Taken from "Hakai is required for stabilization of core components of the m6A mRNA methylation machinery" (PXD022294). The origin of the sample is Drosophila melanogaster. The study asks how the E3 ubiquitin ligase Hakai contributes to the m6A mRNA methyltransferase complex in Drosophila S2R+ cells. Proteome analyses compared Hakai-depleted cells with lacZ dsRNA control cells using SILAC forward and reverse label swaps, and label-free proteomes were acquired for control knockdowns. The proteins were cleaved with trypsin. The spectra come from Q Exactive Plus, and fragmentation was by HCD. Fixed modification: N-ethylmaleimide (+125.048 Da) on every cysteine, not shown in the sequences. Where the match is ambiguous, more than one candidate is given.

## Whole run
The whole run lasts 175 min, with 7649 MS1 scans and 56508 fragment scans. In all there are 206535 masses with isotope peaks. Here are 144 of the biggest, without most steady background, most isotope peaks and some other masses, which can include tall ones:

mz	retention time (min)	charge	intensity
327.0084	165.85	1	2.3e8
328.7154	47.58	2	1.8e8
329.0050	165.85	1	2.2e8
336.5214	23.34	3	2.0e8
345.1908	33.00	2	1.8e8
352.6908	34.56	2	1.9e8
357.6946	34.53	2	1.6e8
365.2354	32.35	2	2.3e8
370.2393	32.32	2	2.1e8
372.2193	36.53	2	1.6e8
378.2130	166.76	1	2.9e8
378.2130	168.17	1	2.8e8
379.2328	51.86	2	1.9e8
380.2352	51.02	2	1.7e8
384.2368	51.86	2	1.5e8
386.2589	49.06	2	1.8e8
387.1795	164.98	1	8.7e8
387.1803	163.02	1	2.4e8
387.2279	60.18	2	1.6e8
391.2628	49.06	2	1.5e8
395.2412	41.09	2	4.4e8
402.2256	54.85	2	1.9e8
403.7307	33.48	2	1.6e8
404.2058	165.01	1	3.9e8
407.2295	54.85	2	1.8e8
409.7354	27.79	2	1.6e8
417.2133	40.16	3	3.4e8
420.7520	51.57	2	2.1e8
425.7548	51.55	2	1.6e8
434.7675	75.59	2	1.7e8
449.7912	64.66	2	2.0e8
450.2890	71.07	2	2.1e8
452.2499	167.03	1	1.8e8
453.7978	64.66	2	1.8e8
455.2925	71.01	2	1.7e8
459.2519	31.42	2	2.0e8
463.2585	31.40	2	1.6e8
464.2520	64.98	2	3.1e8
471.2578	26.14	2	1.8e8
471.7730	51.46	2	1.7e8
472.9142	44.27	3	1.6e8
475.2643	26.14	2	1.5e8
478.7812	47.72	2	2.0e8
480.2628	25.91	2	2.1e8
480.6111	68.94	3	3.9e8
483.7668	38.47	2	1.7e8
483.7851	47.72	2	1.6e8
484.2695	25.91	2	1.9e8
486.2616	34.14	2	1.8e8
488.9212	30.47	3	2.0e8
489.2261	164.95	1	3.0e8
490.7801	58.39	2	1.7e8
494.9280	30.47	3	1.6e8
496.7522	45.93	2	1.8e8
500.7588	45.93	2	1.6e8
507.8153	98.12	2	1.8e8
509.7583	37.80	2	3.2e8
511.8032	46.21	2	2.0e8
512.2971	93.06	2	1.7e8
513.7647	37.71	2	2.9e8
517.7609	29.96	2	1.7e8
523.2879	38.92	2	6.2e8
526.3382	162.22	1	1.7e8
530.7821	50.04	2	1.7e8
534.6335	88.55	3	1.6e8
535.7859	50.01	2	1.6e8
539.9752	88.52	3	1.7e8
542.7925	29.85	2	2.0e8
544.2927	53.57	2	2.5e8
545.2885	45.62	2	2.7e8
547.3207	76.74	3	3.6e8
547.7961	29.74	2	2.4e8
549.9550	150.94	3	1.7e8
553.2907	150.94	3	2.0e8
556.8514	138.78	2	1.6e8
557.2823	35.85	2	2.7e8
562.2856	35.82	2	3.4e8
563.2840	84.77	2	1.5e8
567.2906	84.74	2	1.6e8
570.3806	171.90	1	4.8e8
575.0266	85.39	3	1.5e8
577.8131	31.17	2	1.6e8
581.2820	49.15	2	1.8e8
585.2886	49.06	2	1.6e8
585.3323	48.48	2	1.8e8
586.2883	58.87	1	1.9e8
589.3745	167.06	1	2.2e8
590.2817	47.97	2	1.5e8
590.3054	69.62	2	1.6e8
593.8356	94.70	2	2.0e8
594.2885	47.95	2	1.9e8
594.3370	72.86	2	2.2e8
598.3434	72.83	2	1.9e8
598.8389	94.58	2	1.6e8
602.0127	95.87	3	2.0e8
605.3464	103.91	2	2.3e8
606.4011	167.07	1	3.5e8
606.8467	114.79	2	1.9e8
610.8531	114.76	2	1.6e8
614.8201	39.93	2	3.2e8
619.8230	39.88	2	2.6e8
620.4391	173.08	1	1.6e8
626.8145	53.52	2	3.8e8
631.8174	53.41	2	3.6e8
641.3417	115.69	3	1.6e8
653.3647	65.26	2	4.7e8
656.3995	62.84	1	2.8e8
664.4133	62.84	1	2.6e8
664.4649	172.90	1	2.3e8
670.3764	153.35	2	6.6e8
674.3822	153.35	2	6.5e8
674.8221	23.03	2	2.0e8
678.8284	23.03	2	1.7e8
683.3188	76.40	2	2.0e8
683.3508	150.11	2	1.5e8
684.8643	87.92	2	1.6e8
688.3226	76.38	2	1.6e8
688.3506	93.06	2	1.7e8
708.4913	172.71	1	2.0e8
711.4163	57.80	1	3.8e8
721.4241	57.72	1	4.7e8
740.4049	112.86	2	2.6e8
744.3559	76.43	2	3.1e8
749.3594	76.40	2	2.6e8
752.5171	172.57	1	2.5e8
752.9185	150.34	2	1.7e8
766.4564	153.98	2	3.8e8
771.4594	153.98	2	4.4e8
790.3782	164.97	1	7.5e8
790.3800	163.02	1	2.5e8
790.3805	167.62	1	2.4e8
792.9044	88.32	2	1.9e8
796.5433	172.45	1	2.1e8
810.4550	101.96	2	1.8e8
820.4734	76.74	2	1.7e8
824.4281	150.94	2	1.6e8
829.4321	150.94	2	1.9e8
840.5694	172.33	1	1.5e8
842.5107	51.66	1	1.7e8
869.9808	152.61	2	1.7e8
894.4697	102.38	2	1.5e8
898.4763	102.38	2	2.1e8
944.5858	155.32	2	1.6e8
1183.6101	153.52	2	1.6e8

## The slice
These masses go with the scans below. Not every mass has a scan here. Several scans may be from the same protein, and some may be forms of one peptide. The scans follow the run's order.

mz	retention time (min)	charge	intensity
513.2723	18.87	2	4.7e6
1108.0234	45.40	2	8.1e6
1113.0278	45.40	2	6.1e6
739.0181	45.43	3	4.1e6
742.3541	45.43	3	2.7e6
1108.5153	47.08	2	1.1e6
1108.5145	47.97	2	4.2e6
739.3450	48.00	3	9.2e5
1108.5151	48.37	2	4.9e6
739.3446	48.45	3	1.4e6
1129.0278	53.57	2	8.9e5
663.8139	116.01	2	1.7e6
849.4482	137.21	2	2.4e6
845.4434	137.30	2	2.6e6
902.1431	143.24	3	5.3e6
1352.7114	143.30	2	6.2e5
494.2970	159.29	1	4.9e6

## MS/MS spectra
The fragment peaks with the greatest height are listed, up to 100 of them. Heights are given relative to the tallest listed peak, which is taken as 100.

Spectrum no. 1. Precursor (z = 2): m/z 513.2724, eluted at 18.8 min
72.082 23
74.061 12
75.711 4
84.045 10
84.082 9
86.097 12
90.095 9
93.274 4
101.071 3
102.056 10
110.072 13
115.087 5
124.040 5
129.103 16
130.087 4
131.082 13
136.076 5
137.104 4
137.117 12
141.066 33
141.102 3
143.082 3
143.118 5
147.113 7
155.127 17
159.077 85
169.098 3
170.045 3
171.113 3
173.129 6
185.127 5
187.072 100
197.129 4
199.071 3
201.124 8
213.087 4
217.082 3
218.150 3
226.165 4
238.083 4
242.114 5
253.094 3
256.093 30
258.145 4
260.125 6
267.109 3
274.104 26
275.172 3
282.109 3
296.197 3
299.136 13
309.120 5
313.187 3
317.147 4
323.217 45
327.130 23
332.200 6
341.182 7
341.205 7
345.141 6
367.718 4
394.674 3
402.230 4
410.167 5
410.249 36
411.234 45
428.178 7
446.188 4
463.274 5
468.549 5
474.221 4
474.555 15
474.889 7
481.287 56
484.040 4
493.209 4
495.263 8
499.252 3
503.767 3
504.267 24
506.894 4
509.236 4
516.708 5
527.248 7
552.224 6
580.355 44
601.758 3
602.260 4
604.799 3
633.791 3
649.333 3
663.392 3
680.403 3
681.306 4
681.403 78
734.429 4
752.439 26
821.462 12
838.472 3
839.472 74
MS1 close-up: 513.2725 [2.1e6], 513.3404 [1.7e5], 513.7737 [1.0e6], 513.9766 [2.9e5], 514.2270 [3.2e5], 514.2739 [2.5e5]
Marked peaks:
- 72.082: imm. V
- 74.061: imm. T
- 84.045: imm. E-H2O
- 102.056: imm. E
- 137.117: y1-H2O
- 141.102: int. PA-CO
- 143.118: int. VA-CO
- 155.127: y1
- 159.077: a2
- 169.098: int. PA
- 171.113: int. VA
- 173.129: int. TV-CO
- 187.072: b2
- 199.071: int. ES-H2O
- 201.124: int. TV
- 217.082: int. ES
- 226.165: y2
- 242.114: int. SAT-H2O
- 256.093: b3-H2O
- 258.145: int. VAS
- 260.125: int. SAT
- 274.104: b3
- 317.147: a4
- 323.217: y3
- 327.130: b4-H2O
- 332.200: y7-H2O 2+
- 341.205: y7 2+
- 345.141: b4
- 367.718: y8-H2O 2+
- 410.249: y4
- 411.234: y9-H2O 2+
- 428.178: b5-H2O
- 446.188: b5
- 463.274: y5-H2O
- 481.287: y5
- 504.267: prec-H2O 2+
- 527.248: b6-H2O
- 580.355: y6
- 663.392: y7-H2O
- 681.403: y7
- 734.429: y8-H2O
- 752.439: y8
- 821.462: y9-H2O
- 839.472: y9
Plausible peptides:
1. GESATVASPAK(+8), secure, 99%

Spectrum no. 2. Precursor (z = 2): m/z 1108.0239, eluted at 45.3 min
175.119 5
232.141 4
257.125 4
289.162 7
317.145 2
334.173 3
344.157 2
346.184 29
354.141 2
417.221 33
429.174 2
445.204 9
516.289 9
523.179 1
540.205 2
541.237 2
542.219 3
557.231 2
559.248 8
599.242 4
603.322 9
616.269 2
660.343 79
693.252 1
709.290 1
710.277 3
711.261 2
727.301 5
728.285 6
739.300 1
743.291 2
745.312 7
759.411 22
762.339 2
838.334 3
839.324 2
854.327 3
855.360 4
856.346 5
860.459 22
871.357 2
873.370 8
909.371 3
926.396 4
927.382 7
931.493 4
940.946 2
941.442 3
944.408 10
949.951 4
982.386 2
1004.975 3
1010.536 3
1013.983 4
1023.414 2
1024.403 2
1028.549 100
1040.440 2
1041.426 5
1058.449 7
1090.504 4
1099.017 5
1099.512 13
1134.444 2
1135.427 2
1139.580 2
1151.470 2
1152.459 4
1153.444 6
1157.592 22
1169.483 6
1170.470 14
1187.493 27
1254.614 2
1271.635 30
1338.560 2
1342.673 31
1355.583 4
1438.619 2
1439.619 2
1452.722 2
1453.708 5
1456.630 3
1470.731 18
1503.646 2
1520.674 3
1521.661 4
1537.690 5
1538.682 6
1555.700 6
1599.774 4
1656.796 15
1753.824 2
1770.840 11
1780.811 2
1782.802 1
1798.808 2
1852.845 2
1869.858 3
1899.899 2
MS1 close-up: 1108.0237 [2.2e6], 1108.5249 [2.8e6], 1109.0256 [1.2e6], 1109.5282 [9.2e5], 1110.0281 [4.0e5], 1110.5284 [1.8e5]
Marked peaks:
- 175.119: y1
- 232.141: y2
- 257.125: int. QQ
- 289.162: y3
- 317.145: b3
- 344.157: int. SQQ
- 346.184: y4
- 417.221: y5
- 429.174: int. QNGE
- 445.204: b4
- 516.289: y6
- 541.237: b5-H2O
- 542.219: b5-NH3
- 559.248: b5
- 599.242: b6-NH3
- 603.322: y7
- 616.269: b6
- 660.343: y8
- 727.301: b7-H2O
- 728.285: b7-NH3
- 745.312: b7
- 759.411: y9
- 855.360: b8-H2O
- 856.346: b8-NH3
- 860.459: y10
- 873.370: b8
- 926.396: b9-H2O
- 927.382: b9-NH3
- 931.493: y11
- 940.946: y20-H2O 2+
- 941.442: y20-NH3 2+
- 944.408: b9
- 949.951: y20 2+
- 1004.975: y21-H2O 2+
- 1010.536: y12-H2O
- 1013.983: y21 2+
- 1028.549: y12
- 1040.440: b10-H2O
- 1041.426: b10-NH3
- 1058.449: b10
- 1099.017: prec-H2O 2+
- 1099.512: prec-NH3 2+
- 1139.580: y13-H2O
- 1157.592: y13
- 1169.483: b11-H2O
- 1170.470: b11-NH3
- 1187.493: b11
- 1254.614: y14-NH3
- 1271.635: y14
- 1338.560: b13-NH3
- 1342.673: y15
- 1355.583: b13
- 1438.619: b14-H2O
- 1439.619: b14-H2O iso1
- 1452.722: y16-H2O
- 1453.708: y16-NH3
- 1456.630: b14
- 1470.731: y16
- 1537.690: b15-H2O
- 1538.682: b15-NH3
- 1555.700: b15
- 1599.774: y17
- 1656.796: y18
- 1753.824: y19-NH3
- 1770.840: y19
- 1780.811: b18-H2O
- 1798.808: b18
- 1852.845: b19-NH3
- 1869.858: b19
Plausible peptides:
1. TSQQNGEQANEPATVGSVAGGGR, secure, 99%

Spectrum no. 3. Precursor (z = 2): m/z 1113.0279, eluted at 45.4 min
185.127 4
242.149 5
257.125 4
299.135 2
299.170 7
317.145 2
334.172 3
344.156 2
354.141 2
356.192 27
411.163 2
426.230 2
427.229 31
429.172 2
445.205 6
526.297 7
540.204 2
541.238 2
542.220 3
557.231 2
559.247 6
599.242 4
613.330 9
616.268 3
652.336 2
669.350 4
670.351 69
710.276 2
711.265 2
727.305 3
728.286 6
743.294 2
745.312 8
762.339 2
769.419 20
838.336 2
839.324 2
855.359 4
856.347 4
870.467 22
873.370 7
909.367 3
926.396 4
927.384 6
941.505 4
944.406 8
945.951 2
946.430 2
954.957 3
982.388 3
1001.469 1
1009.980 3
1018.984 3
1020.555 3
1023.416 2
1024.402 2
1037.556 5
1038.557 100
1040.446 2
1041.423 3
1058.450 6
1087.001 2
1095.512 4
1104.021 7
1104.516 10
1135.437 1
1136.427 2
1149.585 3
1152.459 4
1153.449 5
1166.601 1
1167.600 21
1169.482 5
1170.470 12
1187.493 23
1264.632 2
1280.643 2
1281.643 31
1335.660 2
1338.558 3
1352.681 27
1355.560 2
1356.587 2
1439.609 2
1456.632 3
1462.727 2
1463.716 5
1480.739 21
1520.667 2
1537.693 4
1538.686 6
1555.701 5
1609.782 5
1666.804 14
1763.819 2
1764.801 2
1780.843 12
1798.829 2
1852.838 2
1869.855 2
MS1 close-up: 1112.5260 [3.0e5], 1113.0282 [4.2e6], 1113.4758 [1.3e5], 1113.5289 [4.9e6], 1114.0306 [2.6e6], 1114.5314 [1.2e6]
Relative to scan 2, this peptide measures about 10.01 Da heavier. Shared peaks include scan 2's b8, b9, b10, b11, b14, b15, b18 and b19. Moved by the same mass: that scan's y1 to 185.127, y2 to 242.149, y3 to 299.170, y4 to 356.192, y5 to 427.229.
Marked peaks:
- 185.127: y1
- 242.149: y2
- 257.125: int. QQ
- 299.135: b3-H2O
- 299.170: y3
- 317.145: b3
- 344.156: int. SQQ
- 356.192: y4
- 427.229: y5
- 429.172: int. QNGE
- 445.205: b4
- 526.297: y6
- 541.238: b5-H2O
- 542.220: b5-NH3
- 559.247: b5
- 599.242: b6-NH3
- 613.330: y7
- 616.268: b6
- 652.336: y8-H2O
- 670.351: y8
- 727.305: b7-H2O
- 728.286: b7-NH3
- 745.312: b7
- 769.419: y9
- 855.359: b8-H2O
- 856.347: b8-NH3
- 870.467: y10
- 873.370: b8
- 926.396: b9-H2O
- 927.384: b9-NH3
- 941.505: y11
- 944.406: b9
- 945.951: y20-H2O 2+
- 954.957: y20 2+
- 1009.980: y21-H2O 2+
- 1018.984: y21 2+
- 1020.555: y12-H2O
- 1038.557: y12
- 1040.446: b10-H2O
- 1041.423: b10-NH3
- 1058.450: b10
- 1104.021: prec-H2O 2+
- 1104.516: prec-NH3 2+
- 1149.585: y13-H2O
- 1167.600: y13
- 1169.482: b11-H2O
- 1170.470: b11-NH3
- 1187.493: b11
- 1281.643: y14
- 1335.660: y15-NH3
- 1338.558: b13-NH3
- 1352.681: y15
- 1439.609: b14-NH3
- 1456.632: b14
- 1462.727: y16-H2O
- 1463.716: y16-NH3
- 1480.739: y16
- 1537.693: b15-H2O
- 1538.686: b15-NH3
- 1555.701: b15
- 1609.782: y17
- 1666.804: y18
- 1763.819: y19-NH3
- 1780.843: y19
- 1798.829: b18
- 1852.838: b19-NH3
- 1869.855: b19
Plausible peptides:
1. TSQQNGEQANEPATVGSVAGGGR(+10), secure, 99%

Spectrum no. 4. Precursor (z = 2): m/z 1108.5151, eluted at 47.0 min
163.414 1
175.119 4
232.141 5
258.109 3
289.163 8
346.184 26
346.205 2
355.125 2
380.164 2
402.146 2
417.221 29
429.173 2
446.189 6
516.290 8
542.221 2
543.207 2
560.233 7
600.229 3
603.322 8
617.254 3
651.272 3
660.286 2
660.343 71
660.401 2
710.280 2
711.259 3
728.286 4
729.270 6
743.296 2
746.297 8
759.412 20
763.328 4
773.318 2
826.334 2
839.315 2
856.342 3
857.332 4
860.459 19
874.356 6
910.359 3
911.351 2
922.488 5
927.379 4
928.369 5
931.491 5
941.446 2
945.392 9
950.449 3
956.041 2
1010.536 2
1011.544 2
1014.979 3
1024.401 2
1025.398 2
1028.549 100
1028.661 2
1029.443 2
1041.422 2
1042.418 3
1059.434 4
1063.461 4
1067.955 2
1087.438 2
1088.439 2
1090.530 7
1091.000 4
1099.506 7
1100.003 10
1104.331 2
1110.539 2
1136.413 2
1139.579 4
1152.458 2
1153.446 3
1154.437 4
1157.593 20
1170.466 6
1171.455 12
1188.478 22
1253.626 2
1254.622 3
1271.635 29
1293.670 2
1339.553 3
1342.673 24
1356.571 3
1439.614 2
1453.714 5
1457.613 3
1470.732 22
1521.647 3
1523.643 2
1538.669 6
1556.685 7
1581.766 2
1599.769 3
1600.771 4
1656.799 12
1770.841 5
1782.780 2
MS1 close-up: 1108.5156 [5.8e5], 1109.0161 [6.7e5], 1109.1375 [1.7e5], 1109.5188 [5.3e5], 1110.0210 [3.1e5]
Against scan 2, the neutral mass is about 0.98 Da heavier. Shared peaks include that scan's y12, y13, y14, y15, y16, y17, y18 and y19. Moved by the same mass: scan 2's b4 to 446.189, b5 to 560.233, b6 to 617.254, b7 to 746.297, b8 to 874.356.
Marked peaks:
- 175.119: y1
- 232.141: y2
- 258.109: int. QQ(deam)
- 289.163: y3
- 346.184: y4
- 417.221: y5
- 429.173: int. QQ(deam)NG
- 446.189: b4
- 516.290: y6
- 542.221: b5-H2O
- 543.207: b5-NH3
- 560.233: b5
- 600.229: b6-NH3
- 603.322: y7
- 617.254: b6
- 660.343: y8
- 728.286: b7-H2O
- 729.270: b7-NH3
- 746.297: b7
- 759.412: y9
- 856.342: b8-H2O
- 857.332: b8-NH3
- 860.459: y10
- 874.356: b8
- 927.379: b9-H2O
- 928.369: b9-NH3
- 931.491: y11
- 941.446: y20-H2O 2+
- 945.392: b9
- 950.449: y20 2+
- 1010.536: y12-H2O
- 1011.544: y12-H2O iso1
- 1028.549: y12
- 1041.422: b10-H2O
- 1042.418: b10-NH3
- 1059.434: b10
- 1099.506: prec-H2O 2+
- 1100.003: prec-NH3 2+
- 1139.579: y13-H2O
- 1157.593: y13
- 1170.466: b11-H2O
- 1171.455: b11-NH3
- 1188.478: b11
- 1253.626: y14-H2O
- 1271.635: y14
- 1339.553: b13-NH3
- 1342.673: y15
- 1356.571: b13
- 1439.614: b14-H2O
- 1453.714: y16-NH3
- 1457.613: b14
- 1470.732: y16
- 1538.669: b15-H2O
- 1556.685: b15
- 1581.766: y17-H2O
- 1599.769: y17
- 1600.771: y17 iso1
- 1656.799: y18
- 1770.841: y19
- 1782.780: b18-NH3
Plausible peptides:
1. TSQQ(deam)NGEQANEPATVGSVAGGGR, uncertain, 55%
2. TSQ(deam)QNGEQANEPATVGSVAGGGR, uncertain, 45%

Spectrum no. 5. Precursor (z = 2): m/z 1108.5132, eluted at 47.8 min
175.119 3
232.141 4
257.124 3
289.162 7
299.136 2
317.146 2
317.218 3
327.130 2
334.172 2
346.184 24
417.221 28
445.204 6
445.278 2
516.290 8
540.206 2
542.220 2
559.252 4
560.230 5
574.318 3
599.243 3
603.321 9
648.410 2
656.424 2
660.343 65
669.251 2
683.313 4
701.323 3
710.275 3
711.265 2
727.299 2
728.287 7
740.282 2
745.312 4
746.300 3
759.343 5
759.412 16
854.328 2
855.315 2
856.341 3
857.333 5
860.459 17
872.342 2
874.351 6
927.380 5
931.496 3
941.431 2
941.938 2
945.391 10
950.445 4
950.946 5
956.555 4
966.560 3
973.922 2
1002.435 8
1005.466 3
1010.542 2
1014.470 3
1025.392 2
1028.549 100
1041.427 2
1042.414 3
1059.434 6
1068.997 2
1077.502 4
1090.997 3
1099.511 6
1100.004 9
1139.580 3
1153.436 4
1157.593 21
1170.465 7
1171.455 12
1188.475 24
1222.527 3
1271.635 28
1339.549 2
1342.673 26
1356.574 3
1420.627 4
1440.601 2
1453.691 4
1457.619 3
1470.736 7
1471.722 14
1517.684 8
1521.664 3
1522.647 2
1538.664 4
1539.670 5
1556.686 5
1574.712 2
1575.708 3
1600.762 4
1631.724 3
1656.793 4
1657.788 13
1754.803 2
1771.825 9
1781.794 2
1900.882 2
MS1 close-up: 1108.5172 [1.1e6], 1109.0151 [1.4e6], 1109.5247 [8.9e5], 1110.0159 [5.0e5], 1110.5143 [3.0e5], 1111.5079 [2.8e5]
Against scan 2, this peptide measures about 0.98 Da heavier. Recurring here: scan 2's y8, y9, y10, y11, y12, y13, y14 and y15. Moved by the same mass: that scan's b8 to 874.351, b9 to 945.391, b10 to 1059.434, b11 to 1188.475, b13 to 1356.574.
Marked peaks:
- 175.119: y1
- 232.141: y2
- 257.124: int. QQ
- 289.162: y3
- 299.136: b3-H2O
- 317.146: b3
- 346.184: y4
- 417.221: y5
- 445.204: b4
- 516.290: y6
- 542.220: b5-NH3
- 559.252: b5
- 599.243: b6-NH3
- 603.321: y7
- 660.343: y8
- 727.299: b7-H2O
- 728.287: b7-NH3
- 745.312: b7
- 759.412: y9
- 856.341: b8-H2O
- 857.333: b8-NH3
- 860.459: y10
- 874.351: b8
- 927.380: b9-H2O
- 931.496: y11
- 941.431: y20-H2O 2+
- 941.938: y20-NH3 2+
- 945.391: b9
- 950.445: y20 2+
- 950.946: y20 2+ iso1
- 1005.466: y21-H2O 2+
- 1010.542: y12-H2O
- 1014.470: y21 2+
- 1028.549: y12
- 1041.427: b10-H2O
- 1042.414: b10-NH3
- 1059.434: b10
- 1099.511: prec-H2O 2+
- 1100.004: prec-NH3 2+
- 1139.580: y13-H2O
- 1157.593: y13
- 1170.465: b11-H2O
- 1171.455: b11-NH3
- 1188.475: b11
- 1271.635: y14
- 1339.549: b13-NH3
- 1342.673: y15
- 1356.574: b13
- 1440.601: b14-NH3
- 1457.619: b14
- 1471.722: y16
- 1538.664: b15-H2O
- 1539.670: b15-NH3
- 1556.686: b15
- 1600.762: y17
- 1657.788: y18
- 1754.803: y19-NH3
- 1771.825: y19
- 1781.794: b18-H2O
Plausible peptides:
1. TSQQNGEQ(deam)ANEPATVGSVAGGGR, probable, 90%
2. TSQQN(deam)GEQANEPATVGSVAGGGR, outside chance, 5%

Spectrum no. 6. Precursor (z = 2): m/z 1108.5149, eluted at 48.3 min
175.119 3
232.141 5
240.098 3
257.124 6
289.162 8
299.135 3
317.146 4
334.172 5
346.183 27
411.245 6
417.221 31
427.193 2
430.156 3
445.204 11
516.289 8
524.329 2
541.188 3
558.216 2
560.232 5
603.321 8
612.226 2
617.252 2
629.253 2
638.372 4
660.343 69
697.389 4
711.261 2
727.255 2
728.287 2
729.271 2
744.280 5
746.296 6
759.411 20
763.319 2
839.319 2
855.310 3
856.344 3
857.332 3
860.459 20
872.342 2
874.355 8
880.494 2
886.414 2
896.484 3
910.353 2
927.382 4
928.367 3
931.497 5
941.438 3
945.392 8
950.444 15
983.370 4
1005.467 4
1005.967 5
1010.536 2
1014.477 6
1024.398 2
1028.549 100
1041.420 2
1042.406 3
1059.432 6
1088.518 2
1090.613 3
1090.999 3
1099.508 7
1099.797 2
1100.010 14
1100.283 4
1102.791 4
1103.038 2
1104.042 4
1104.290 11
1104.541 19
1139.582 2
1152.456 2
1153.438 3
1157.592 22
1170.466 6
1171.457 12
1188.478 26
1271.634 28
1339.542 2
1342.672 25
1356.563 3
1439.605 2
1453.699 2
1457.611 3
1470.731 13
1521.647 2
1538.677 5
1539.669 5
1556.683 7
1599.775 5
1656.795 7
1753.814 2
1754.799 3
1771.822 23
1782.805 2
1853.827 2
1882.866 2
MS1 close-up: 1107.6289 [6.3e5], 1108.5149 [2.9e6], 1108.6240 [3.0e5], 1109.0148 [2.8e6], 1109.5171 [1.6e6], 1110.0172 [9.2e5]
The same precursor as scan 5. A modification may sit on another residue here, which would move the fragments between the two sites. Shared peaks include that scan's y11, y12, y13, y14, y15, y19, y20 2+ and y21 2+.
Marked peaks:
- 175.119: y1
- 232.141: y2
- 257.124: int. QQ
- 289.162: y3
- 299.135: b3-H2O
- 317.146: b3
- 346.183: y4
- 417.221: y5
- 427.193: b4-H2O
- 430.156: int. QN(deam)GE
- 445.204: b4
- 516.289: y6
- 560.232: b5
- 603.321: y7
- 617.252: b6
- 660.343: y8
- 728.287: b7-H2O
- 729.271: b7-NH3
- 746.296: b7
- 759.411: y9
- 856.344: b8-H2O
- 857.332: b8-NH3
- 860.459: y10
- 874.355: b8
- 886.414: y19 2+
- 927.382: b9-H2O
- 928.367: b9-NH3
- 931.497: y11
- 941.438: y20-H2O 2+
- 945.392: b9
- 950.444: y20 2+
- 1005.467: y21-H2O 2+
- 1005.967: y21-NH3 2+
- 1010.536: y12-H2O
- 1014.477: y21 2+
- 1028.549: y12
- 1041.420: b10-H2O
- 1042.406: b10-NH3
- 1059.432: b10
- 1099.508: prec-H2O 2+
- 1100.010: prec-H2O 2+ iso1
- 1139.582: y13-H2O
- 1157.592: y13
- 1170.466: b11-H2O
- 1171.457: b11-NH3
- 1188.478: b11
- 1271.634: y14
- 1339.542: b13-NH3
- 1342.672: y15
- 1356.563: b13
- 1439.605: b14-H2O
- 1453.699: y16-NH3
- 1457.611: b14
- 1470.731: y16
- 1538.677: b15-H2O
- 1539.669: b15-NH3
- 1556.683: b15
- 1599.775: y17
- 1656.795: y18
- 1753.814: y19-H2O
- 1754.799: y19-NH3
- 1771.822: y19
- 1853.827: b19-NH3
- 1882.866: y20-NH3
Plausible peptides:
1. TSQQN(deam)GEQANEPATVGSVAGGGR, secure, 99%

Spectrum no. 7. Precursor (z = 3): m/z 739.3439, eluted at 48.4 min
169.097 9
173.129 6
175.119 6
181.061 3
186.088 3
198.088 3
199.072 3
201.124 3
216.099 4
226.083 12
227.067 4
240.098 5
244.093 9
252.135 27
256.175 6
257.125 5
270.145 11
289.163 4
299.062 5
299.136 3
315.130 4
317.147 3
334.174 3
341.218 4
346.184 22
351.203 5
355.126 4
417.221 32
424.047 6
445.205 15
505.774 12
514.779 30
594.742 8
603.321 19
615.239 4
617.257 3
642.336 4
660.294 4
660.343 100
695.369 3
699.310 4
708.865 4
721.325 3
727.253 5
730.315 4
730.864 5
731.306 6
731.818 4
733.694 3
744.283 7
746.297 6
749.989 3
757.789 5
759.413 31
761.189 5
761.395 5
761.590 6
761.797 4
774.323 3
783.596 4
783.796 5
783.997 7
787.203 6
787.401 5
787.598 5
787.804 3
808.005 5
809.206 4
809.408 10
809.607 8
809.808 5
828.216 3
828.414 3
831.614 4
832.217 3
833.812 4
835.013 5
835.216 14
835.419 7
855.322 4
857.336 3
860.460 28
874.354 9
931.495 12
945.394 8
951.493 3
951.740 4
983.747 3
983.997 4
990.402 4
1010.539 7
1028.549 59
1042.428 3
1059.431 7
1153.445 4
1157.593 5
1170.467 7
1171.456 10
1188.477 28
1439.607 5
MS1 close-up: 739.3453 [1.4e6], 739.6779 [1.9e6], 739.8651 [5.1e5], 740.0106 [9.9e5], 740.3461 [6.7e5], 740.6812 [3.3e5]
The same neutral mass as scan 5, in a different charge state. A modification may sit on another residue here, which would move the fragments between the two sites. Shared peaks include scan 5's y5, y7, y8, y9, y10, y11, y12 and y13.
Marked peaks:
- 169.097: int. PA
- 173.129: int. TV-CO
- 175.119: y1
- 186.088: int. AN
- 198.088: int. SQ-H2O
- 201.124: int. TV
- 216.099: int. SQ
- 244.093: int. QN(deam)
- 252.135: int. PAT-H2O
- 257.125: int. QQ
- 270.145: int. PAT
- 289.163: y3
- 299.136: b3-H2O
- 315.130: int. GEQ
- 317.147: b3
- 346.184: y4
- 417.221: y5
- 445.205: b4
- 505.774: y12-H2O 2+
- 514.779: y12 2+
- 603.321: y7
- 617.257: b6
- 642.336: y8-H2O
- 660.343: y8
- 746.297: b7
- 759.413: y9
- 857.336: b8-NH3
- 860.460: y10
- 874.354: b8
- 931.495: y11
- 945.394: b9
- 1010.539: y12-H2O
- 1028.549: y12
- 1059.431: b10
- 1157.593: y13
- 1170.467: b11-H2O
- 1171.456: b11-NH3
- 1188.477: b11
- 1439.607: b14-H2O
Plausible peptides:
1. TSQQN(deam)GEQANEPATVGSVAGGGR, probable, 95%

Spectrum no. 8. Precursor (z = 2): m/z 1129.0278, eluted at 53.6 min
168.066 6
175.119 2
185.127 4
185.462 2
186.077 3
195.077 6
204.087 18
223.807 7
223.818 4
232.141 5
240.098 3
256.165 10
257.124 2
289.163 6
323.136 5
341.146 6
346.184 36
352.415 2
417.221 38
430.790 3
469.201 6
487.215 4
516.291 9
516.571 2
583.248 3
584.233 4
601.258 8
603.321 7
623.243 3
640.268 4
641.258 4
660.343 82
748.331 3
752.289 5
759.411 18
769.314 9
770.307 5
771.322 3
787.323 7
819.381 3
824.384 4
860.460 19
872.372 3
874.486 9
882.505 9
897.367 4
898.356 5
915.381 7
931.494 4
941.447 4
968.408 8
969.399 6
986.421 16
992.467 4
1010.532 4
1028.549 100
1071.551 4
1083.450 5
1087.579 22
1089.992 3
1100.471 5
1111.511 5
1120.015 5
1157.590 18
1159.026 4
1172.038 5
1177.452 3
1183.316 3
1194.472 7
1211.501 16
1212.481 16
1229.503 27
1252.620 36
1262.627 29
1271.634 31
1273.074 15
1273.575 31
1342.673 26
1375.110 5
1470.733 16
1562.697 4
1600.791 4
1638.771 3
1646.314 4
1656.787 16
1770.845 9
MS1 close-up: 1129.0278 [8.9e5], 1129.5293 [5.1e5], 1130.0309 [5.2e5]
Marked peaks: no assignments
Plausible peptides: not identified

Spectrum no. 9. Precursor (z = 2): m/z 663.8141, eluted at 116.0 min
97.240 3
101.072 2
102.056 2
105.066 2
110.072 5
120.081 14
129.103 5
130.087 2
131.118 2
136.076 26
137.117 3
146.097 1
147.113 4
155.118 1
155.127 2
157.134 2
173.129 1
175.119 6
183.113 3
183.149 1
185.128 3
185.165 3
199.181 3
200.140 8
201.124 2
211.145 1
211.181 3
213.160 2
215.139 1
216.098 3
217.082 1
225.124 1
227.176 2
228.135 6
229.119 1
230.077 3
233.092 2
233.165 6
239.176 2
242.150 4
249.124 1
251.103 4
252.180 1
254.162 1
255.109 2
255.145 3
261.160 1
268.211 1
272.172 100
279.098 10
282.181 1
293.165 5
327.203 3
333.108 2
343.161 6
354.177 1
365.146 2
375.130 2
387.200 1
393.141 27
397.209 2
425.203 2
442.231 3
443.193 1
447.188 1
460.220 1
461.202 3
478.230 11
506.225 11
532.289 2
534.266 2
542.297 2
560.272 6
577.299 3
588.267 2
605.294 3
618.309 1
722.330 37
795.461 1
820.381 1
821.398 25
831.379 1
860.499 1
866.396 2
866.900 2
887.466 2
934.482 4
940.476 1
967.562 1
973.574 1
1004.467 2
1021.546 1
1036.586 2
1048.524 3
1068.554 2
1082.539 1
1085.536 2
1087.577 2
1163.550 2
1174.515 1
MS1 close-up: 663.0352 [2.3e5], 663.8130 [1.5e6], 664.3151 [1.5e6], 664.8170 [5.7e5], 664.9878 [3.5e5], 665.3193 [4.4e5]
Marked peaks:
- 120.081: imm. F
- 136.076: imm. Y
- 175.119: y1
- 185.165: int. LV-CO
- 200.140: int. NL-CO
- 213.160: int. LV
- 228.135: int. NL
- 230.077: int. DN
- 251.103: a2
- 254.162: y2-H2O
- 255.145: y2-NH3
- 272.172: y2
- 279.098: b2
- 327.203: int. NLV
- 343.161: int. DNL
- 365.146: a3
- 375.130: b3-H2O
- 387.200: y3
- 393.141: b3
- 442.231: int. DNLV
- 478.230: a4
- 506.225: b4
- 534.266: y4
- 577.299: a5
- 588.267: b5-NH3
- 605.294: b5
- 722.330: y6
- 821.398: y7
- 934.482: y8
- 1048.524: y9
- 1163.550: y10
Plausible peptides:
1. YDNLVGMFDPR, secure, 99%

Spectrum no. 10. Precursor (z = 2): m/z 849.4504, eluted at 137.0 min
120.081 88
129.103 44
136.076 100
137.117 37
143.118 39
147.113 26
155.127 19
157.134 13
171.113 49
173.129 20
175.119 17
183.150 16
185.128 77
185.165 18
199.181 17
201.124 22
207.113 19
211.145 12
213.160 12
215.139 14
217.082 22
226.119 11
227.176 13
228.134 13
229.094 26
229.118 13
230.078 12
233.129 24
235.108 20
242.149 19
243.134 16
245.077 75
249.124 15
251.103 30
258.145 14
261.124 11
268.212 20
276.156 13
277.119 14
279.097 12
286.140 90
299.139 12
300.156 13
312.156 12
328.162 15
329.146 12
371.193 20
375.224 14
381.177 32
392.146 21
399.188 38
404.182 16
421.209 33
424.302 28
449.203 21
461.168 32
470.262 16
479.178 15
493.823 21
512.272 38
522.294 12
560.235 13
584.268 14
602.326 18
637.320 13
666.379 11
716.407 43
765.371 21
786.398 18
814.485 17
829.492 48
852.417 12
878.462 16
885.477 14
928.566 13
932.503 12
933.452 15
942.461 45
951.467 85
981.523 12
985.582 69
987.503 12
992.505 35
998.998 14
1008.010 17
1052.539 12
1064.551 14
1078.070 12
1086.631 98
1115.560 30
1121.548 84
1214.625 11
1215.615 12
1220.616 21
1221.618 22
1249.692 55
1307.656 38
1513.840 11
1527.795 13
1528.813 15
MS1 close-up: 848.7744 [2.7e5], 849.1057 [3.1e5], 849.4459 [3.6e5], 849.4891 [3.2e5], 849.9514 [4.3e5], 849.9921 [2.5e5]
Marked peaks:
- 136.076: imm. Y
- 137.117: y1-H2O
- 143.118: a2
- 155.127: y1
- 171.113: b2
- 258.145: a3
- 268.212: y2
- 286.140: b3
- 421.209: a4
- 424.302: y4
- 449.203: b4
- 716.407: y6
- 829.492: y7
- 928.566: y8
- 985.582: y9
- 1086.631: y10
- 1249.692: y11
- 1527.795: y13
Plausible peptides:
1. GLDYYTGVIYEGVLK(+8), secure, 99%

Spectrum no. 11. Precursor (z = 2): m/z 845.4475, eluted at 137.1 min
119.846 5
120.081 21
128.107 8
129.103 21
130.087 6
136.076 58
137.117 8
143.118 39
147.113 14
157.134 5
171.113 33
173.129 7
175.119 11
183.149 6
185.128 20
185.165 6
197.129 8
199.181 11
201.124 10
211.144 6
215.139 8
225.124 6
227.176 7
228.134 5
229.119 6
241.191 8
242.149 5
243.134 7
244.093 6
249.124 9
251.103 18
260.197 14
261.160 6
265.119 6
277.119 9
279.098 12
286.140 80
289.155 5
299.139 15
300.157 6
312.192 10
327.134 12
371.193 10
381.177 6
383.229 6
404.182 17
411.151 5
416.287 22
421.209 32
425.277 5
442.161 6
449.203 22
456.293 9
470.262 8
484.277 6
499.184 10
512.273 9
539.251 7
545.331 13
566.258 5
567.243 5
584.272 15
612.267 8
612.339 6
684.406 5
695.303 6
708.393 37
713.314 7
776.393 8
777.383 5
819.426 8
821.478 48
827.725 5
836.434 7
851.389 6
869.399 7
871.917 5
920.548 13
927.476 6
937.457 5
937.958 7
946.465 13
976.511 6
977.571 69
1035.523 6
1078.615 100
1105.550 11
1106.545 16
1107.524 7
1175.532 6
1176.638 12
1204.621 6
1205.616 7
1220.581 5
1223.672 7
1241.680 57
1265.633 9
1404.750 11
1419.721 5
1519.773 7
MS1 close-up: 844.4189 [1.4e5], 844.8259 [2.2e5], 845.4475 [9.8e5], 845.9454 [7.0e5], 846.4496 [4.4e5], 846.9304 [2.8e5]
Compared with scan 10, the neutral mass is about 8.01 Da lighter. Recurring here: scan 10's b2, b3 and b4. Moved by the same mass: scan 10's y4 to 416.287, y6 to 708.393, y7 to 821.478, y8 to 920.548, y9 to 977.571.
Marked peaks:
- 129.103: y1-H2O
- 130.087: y1-NH3
- 136.076: imm. Y
- 143.118: a2
- 147.113: y1
- 171.113: b2
- 201.124: int. LD-CO
- 229.119: int. LD
- 251.103: int. DY-CO
- 260.197: y2
- 265.119: int. YT
- 279.098: int. DY
- 286.140: b3
- 299.139: int. YY-CO
- 327.134: int. YY
- 416.287: y4
- 421.209: a4
- 442.161: int. DYY
- 449.203: b4
- 545.331: y5
- 584.272: a5
- 612.267: b5
- 612.339: y11-H2O 2+
- 695.303: b6-H2O
- 708.393: y6
- 713.314: b6
- 821.478: y7
- 836.434: prec-H2O 2+
- 851.389: b8-H2O
- 869.399: b8
- 920.548: y8
- 977.571: y9
- 1078.615: y10
- 1223.672: y11-H2O
- 1241.680: y11
- 1404.750: y12
- 1519.773: y13
Plausible peptides:
1. GLDYYTGVIYEGVLK, probable, 90%

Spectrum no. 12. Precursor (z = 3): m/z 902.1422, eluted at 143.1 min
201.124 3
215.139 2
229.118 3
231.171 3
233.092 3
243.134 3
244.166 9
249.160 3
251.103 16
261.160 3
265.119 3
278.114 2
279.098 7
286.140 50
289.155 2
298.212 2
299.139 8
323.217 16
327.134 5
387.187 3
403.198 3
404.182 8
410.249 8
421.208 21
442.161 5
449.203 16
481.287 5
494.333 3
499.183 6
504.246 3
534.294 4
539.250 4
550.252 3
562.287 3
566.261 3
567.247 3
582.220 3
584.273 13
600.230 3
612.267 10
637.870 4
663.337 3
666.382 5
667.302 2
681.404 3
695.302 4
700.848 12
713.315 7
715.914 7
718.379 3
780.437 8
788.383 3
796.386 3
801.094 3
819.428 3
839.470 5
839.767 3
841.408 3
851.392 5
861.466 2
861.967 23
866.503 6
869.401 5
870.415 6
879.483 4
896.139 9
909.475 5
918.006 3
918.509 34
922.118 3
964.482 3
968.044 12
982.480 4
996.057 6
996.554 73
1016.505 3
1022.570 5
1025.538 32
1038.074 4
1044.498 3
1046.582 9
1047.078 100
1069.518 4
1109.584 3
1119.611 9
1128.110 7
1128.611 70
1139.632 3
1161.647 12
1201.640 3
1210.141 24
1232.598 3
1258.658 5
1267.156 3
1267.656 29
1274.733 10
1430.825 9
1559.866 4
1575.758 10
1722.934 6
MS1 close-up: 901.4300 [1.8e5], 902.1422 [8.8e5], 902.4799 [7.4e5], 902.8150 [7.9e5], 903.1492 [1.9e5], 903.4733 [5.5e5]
Relative to scan 10, the neutral mass is about 1006.52 Da heavier. Recurring here: scan 10's b3 and b4. Moved by the same mass: scan 10's y1 to 1161.647 (y12 here), y2 to 1274.733 (y13 here), y4 to 1430.825 (y15 here), y6 to 1722.934 (y17 here).
Marked peaks:
- 201.124: int. TV
- 229.118: int. LD
- 251.103: int. DY-CO
- 265.119: int. YT
- 279.098: int. DY
- 286.140: b3
- 299.139: int. YY-CO
- 323.217: y3
- 327.134: int. YY
- 410.249: y4
- 421.208: a4
- 442.161: int. DYY
- 449.203: b4
- 481.287: y5
- 584.273: a5
- 612.267: b5
- 637.870: y13 2+
- 681.404: y7
- 695.302: b6-H2O
- 713.315: b6
- 715.914: y15 2+
- 780.437: y16 2+
- 839.470: y9
- 841.408: a8
- 851.392: b8-H2O
- 861.967: y17 2+
- 869.401: b8
- 896.139: prec-H2O 3+
- 918.509: y18 2+
- 964.482: b9-H2O
- 968.044: y19 2+
- 996.554: y20 2+
- 1025.538: y11
- 1038.074: y21-H2O 2+
- 1047.078: y21 2+
- 1119.611: y22-H2O 2+
- 1128.611: y22 2+
- 1161.647: y12
- 1201.640: y23-NH3 2+
- 1210.141: y23 2+
- 1258.658: y24-H2O 2+
- 1267.656: y24 2+
- 1274.733: y13
- 1430.825: y15
- 1559.866: y16
- 1722.934: y17
Plausible peptides:
1. GLDYYTGVIYEGVLK(+8)GESATVASPAK(+8), secure, 99%

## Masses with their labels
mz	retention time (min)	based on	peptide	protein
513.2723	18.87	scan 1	GESATVASPAK(+8)	HisRS
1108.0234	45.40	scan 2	TSQQNGEQANEPATVGSVAGGGR	HisRS
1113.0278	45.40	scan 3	TSQQNGEQANEPATVGSVAGGGR(+10)	HisRS
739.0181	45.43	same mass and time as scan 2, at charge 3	TSQQNGEQANEPATVGSVAGGGR	HisRS
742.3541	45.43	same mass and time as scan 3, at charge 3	TSQQNGEQANEPATVGSVAGGGR(+10)	HisRS
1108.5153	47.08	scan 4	TSQQ(deam)NGEQANEPATVGSVAGGGR (site uncertain)	HisRS
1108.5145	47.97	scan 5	TSQQNGEQ(deam)ANEPATVGSVAGGGR (site uncertain)	HisRS
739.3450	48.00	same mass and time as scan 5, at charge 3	TSQQNGEQ(deam)ANEPATVGSVAGGGR (site uncertain)	HisRS
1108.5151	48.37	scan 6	TSQQN(deam)GEQANEPATVGSVAGGGR	HisRS
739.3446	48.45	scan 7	TSQQN(deam)GEQANEPATVGSVAGGGR	HisRS
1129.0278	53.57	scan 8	unknown	-
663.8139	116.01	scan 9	YDNLVGMFDPR	HisRS
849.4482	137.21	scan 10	GLDYYTGVIYEGVLK(+8)	HisRS
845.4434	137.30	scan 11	GLDYYTGVIYEGVLK	HisRS
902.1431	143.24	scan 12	GLDYYTGVIYEGVLK(+8)GESATVASPAK(+8)	HisRS
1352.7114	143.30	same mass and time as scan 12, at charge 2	GLDYYTGVIYEGVLK(+8)GESATVASPAK(+8)	HisRS
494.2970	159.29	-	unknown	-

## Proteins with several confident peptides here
- Scans 1, 2, 3, 4, 5, 6, 7, 9, 10, 11 and 12: 5 peptides of histidine--tRNA ligase (HisRS, Q8IQX8). These scans cover residues 372-431 of its 564 residues.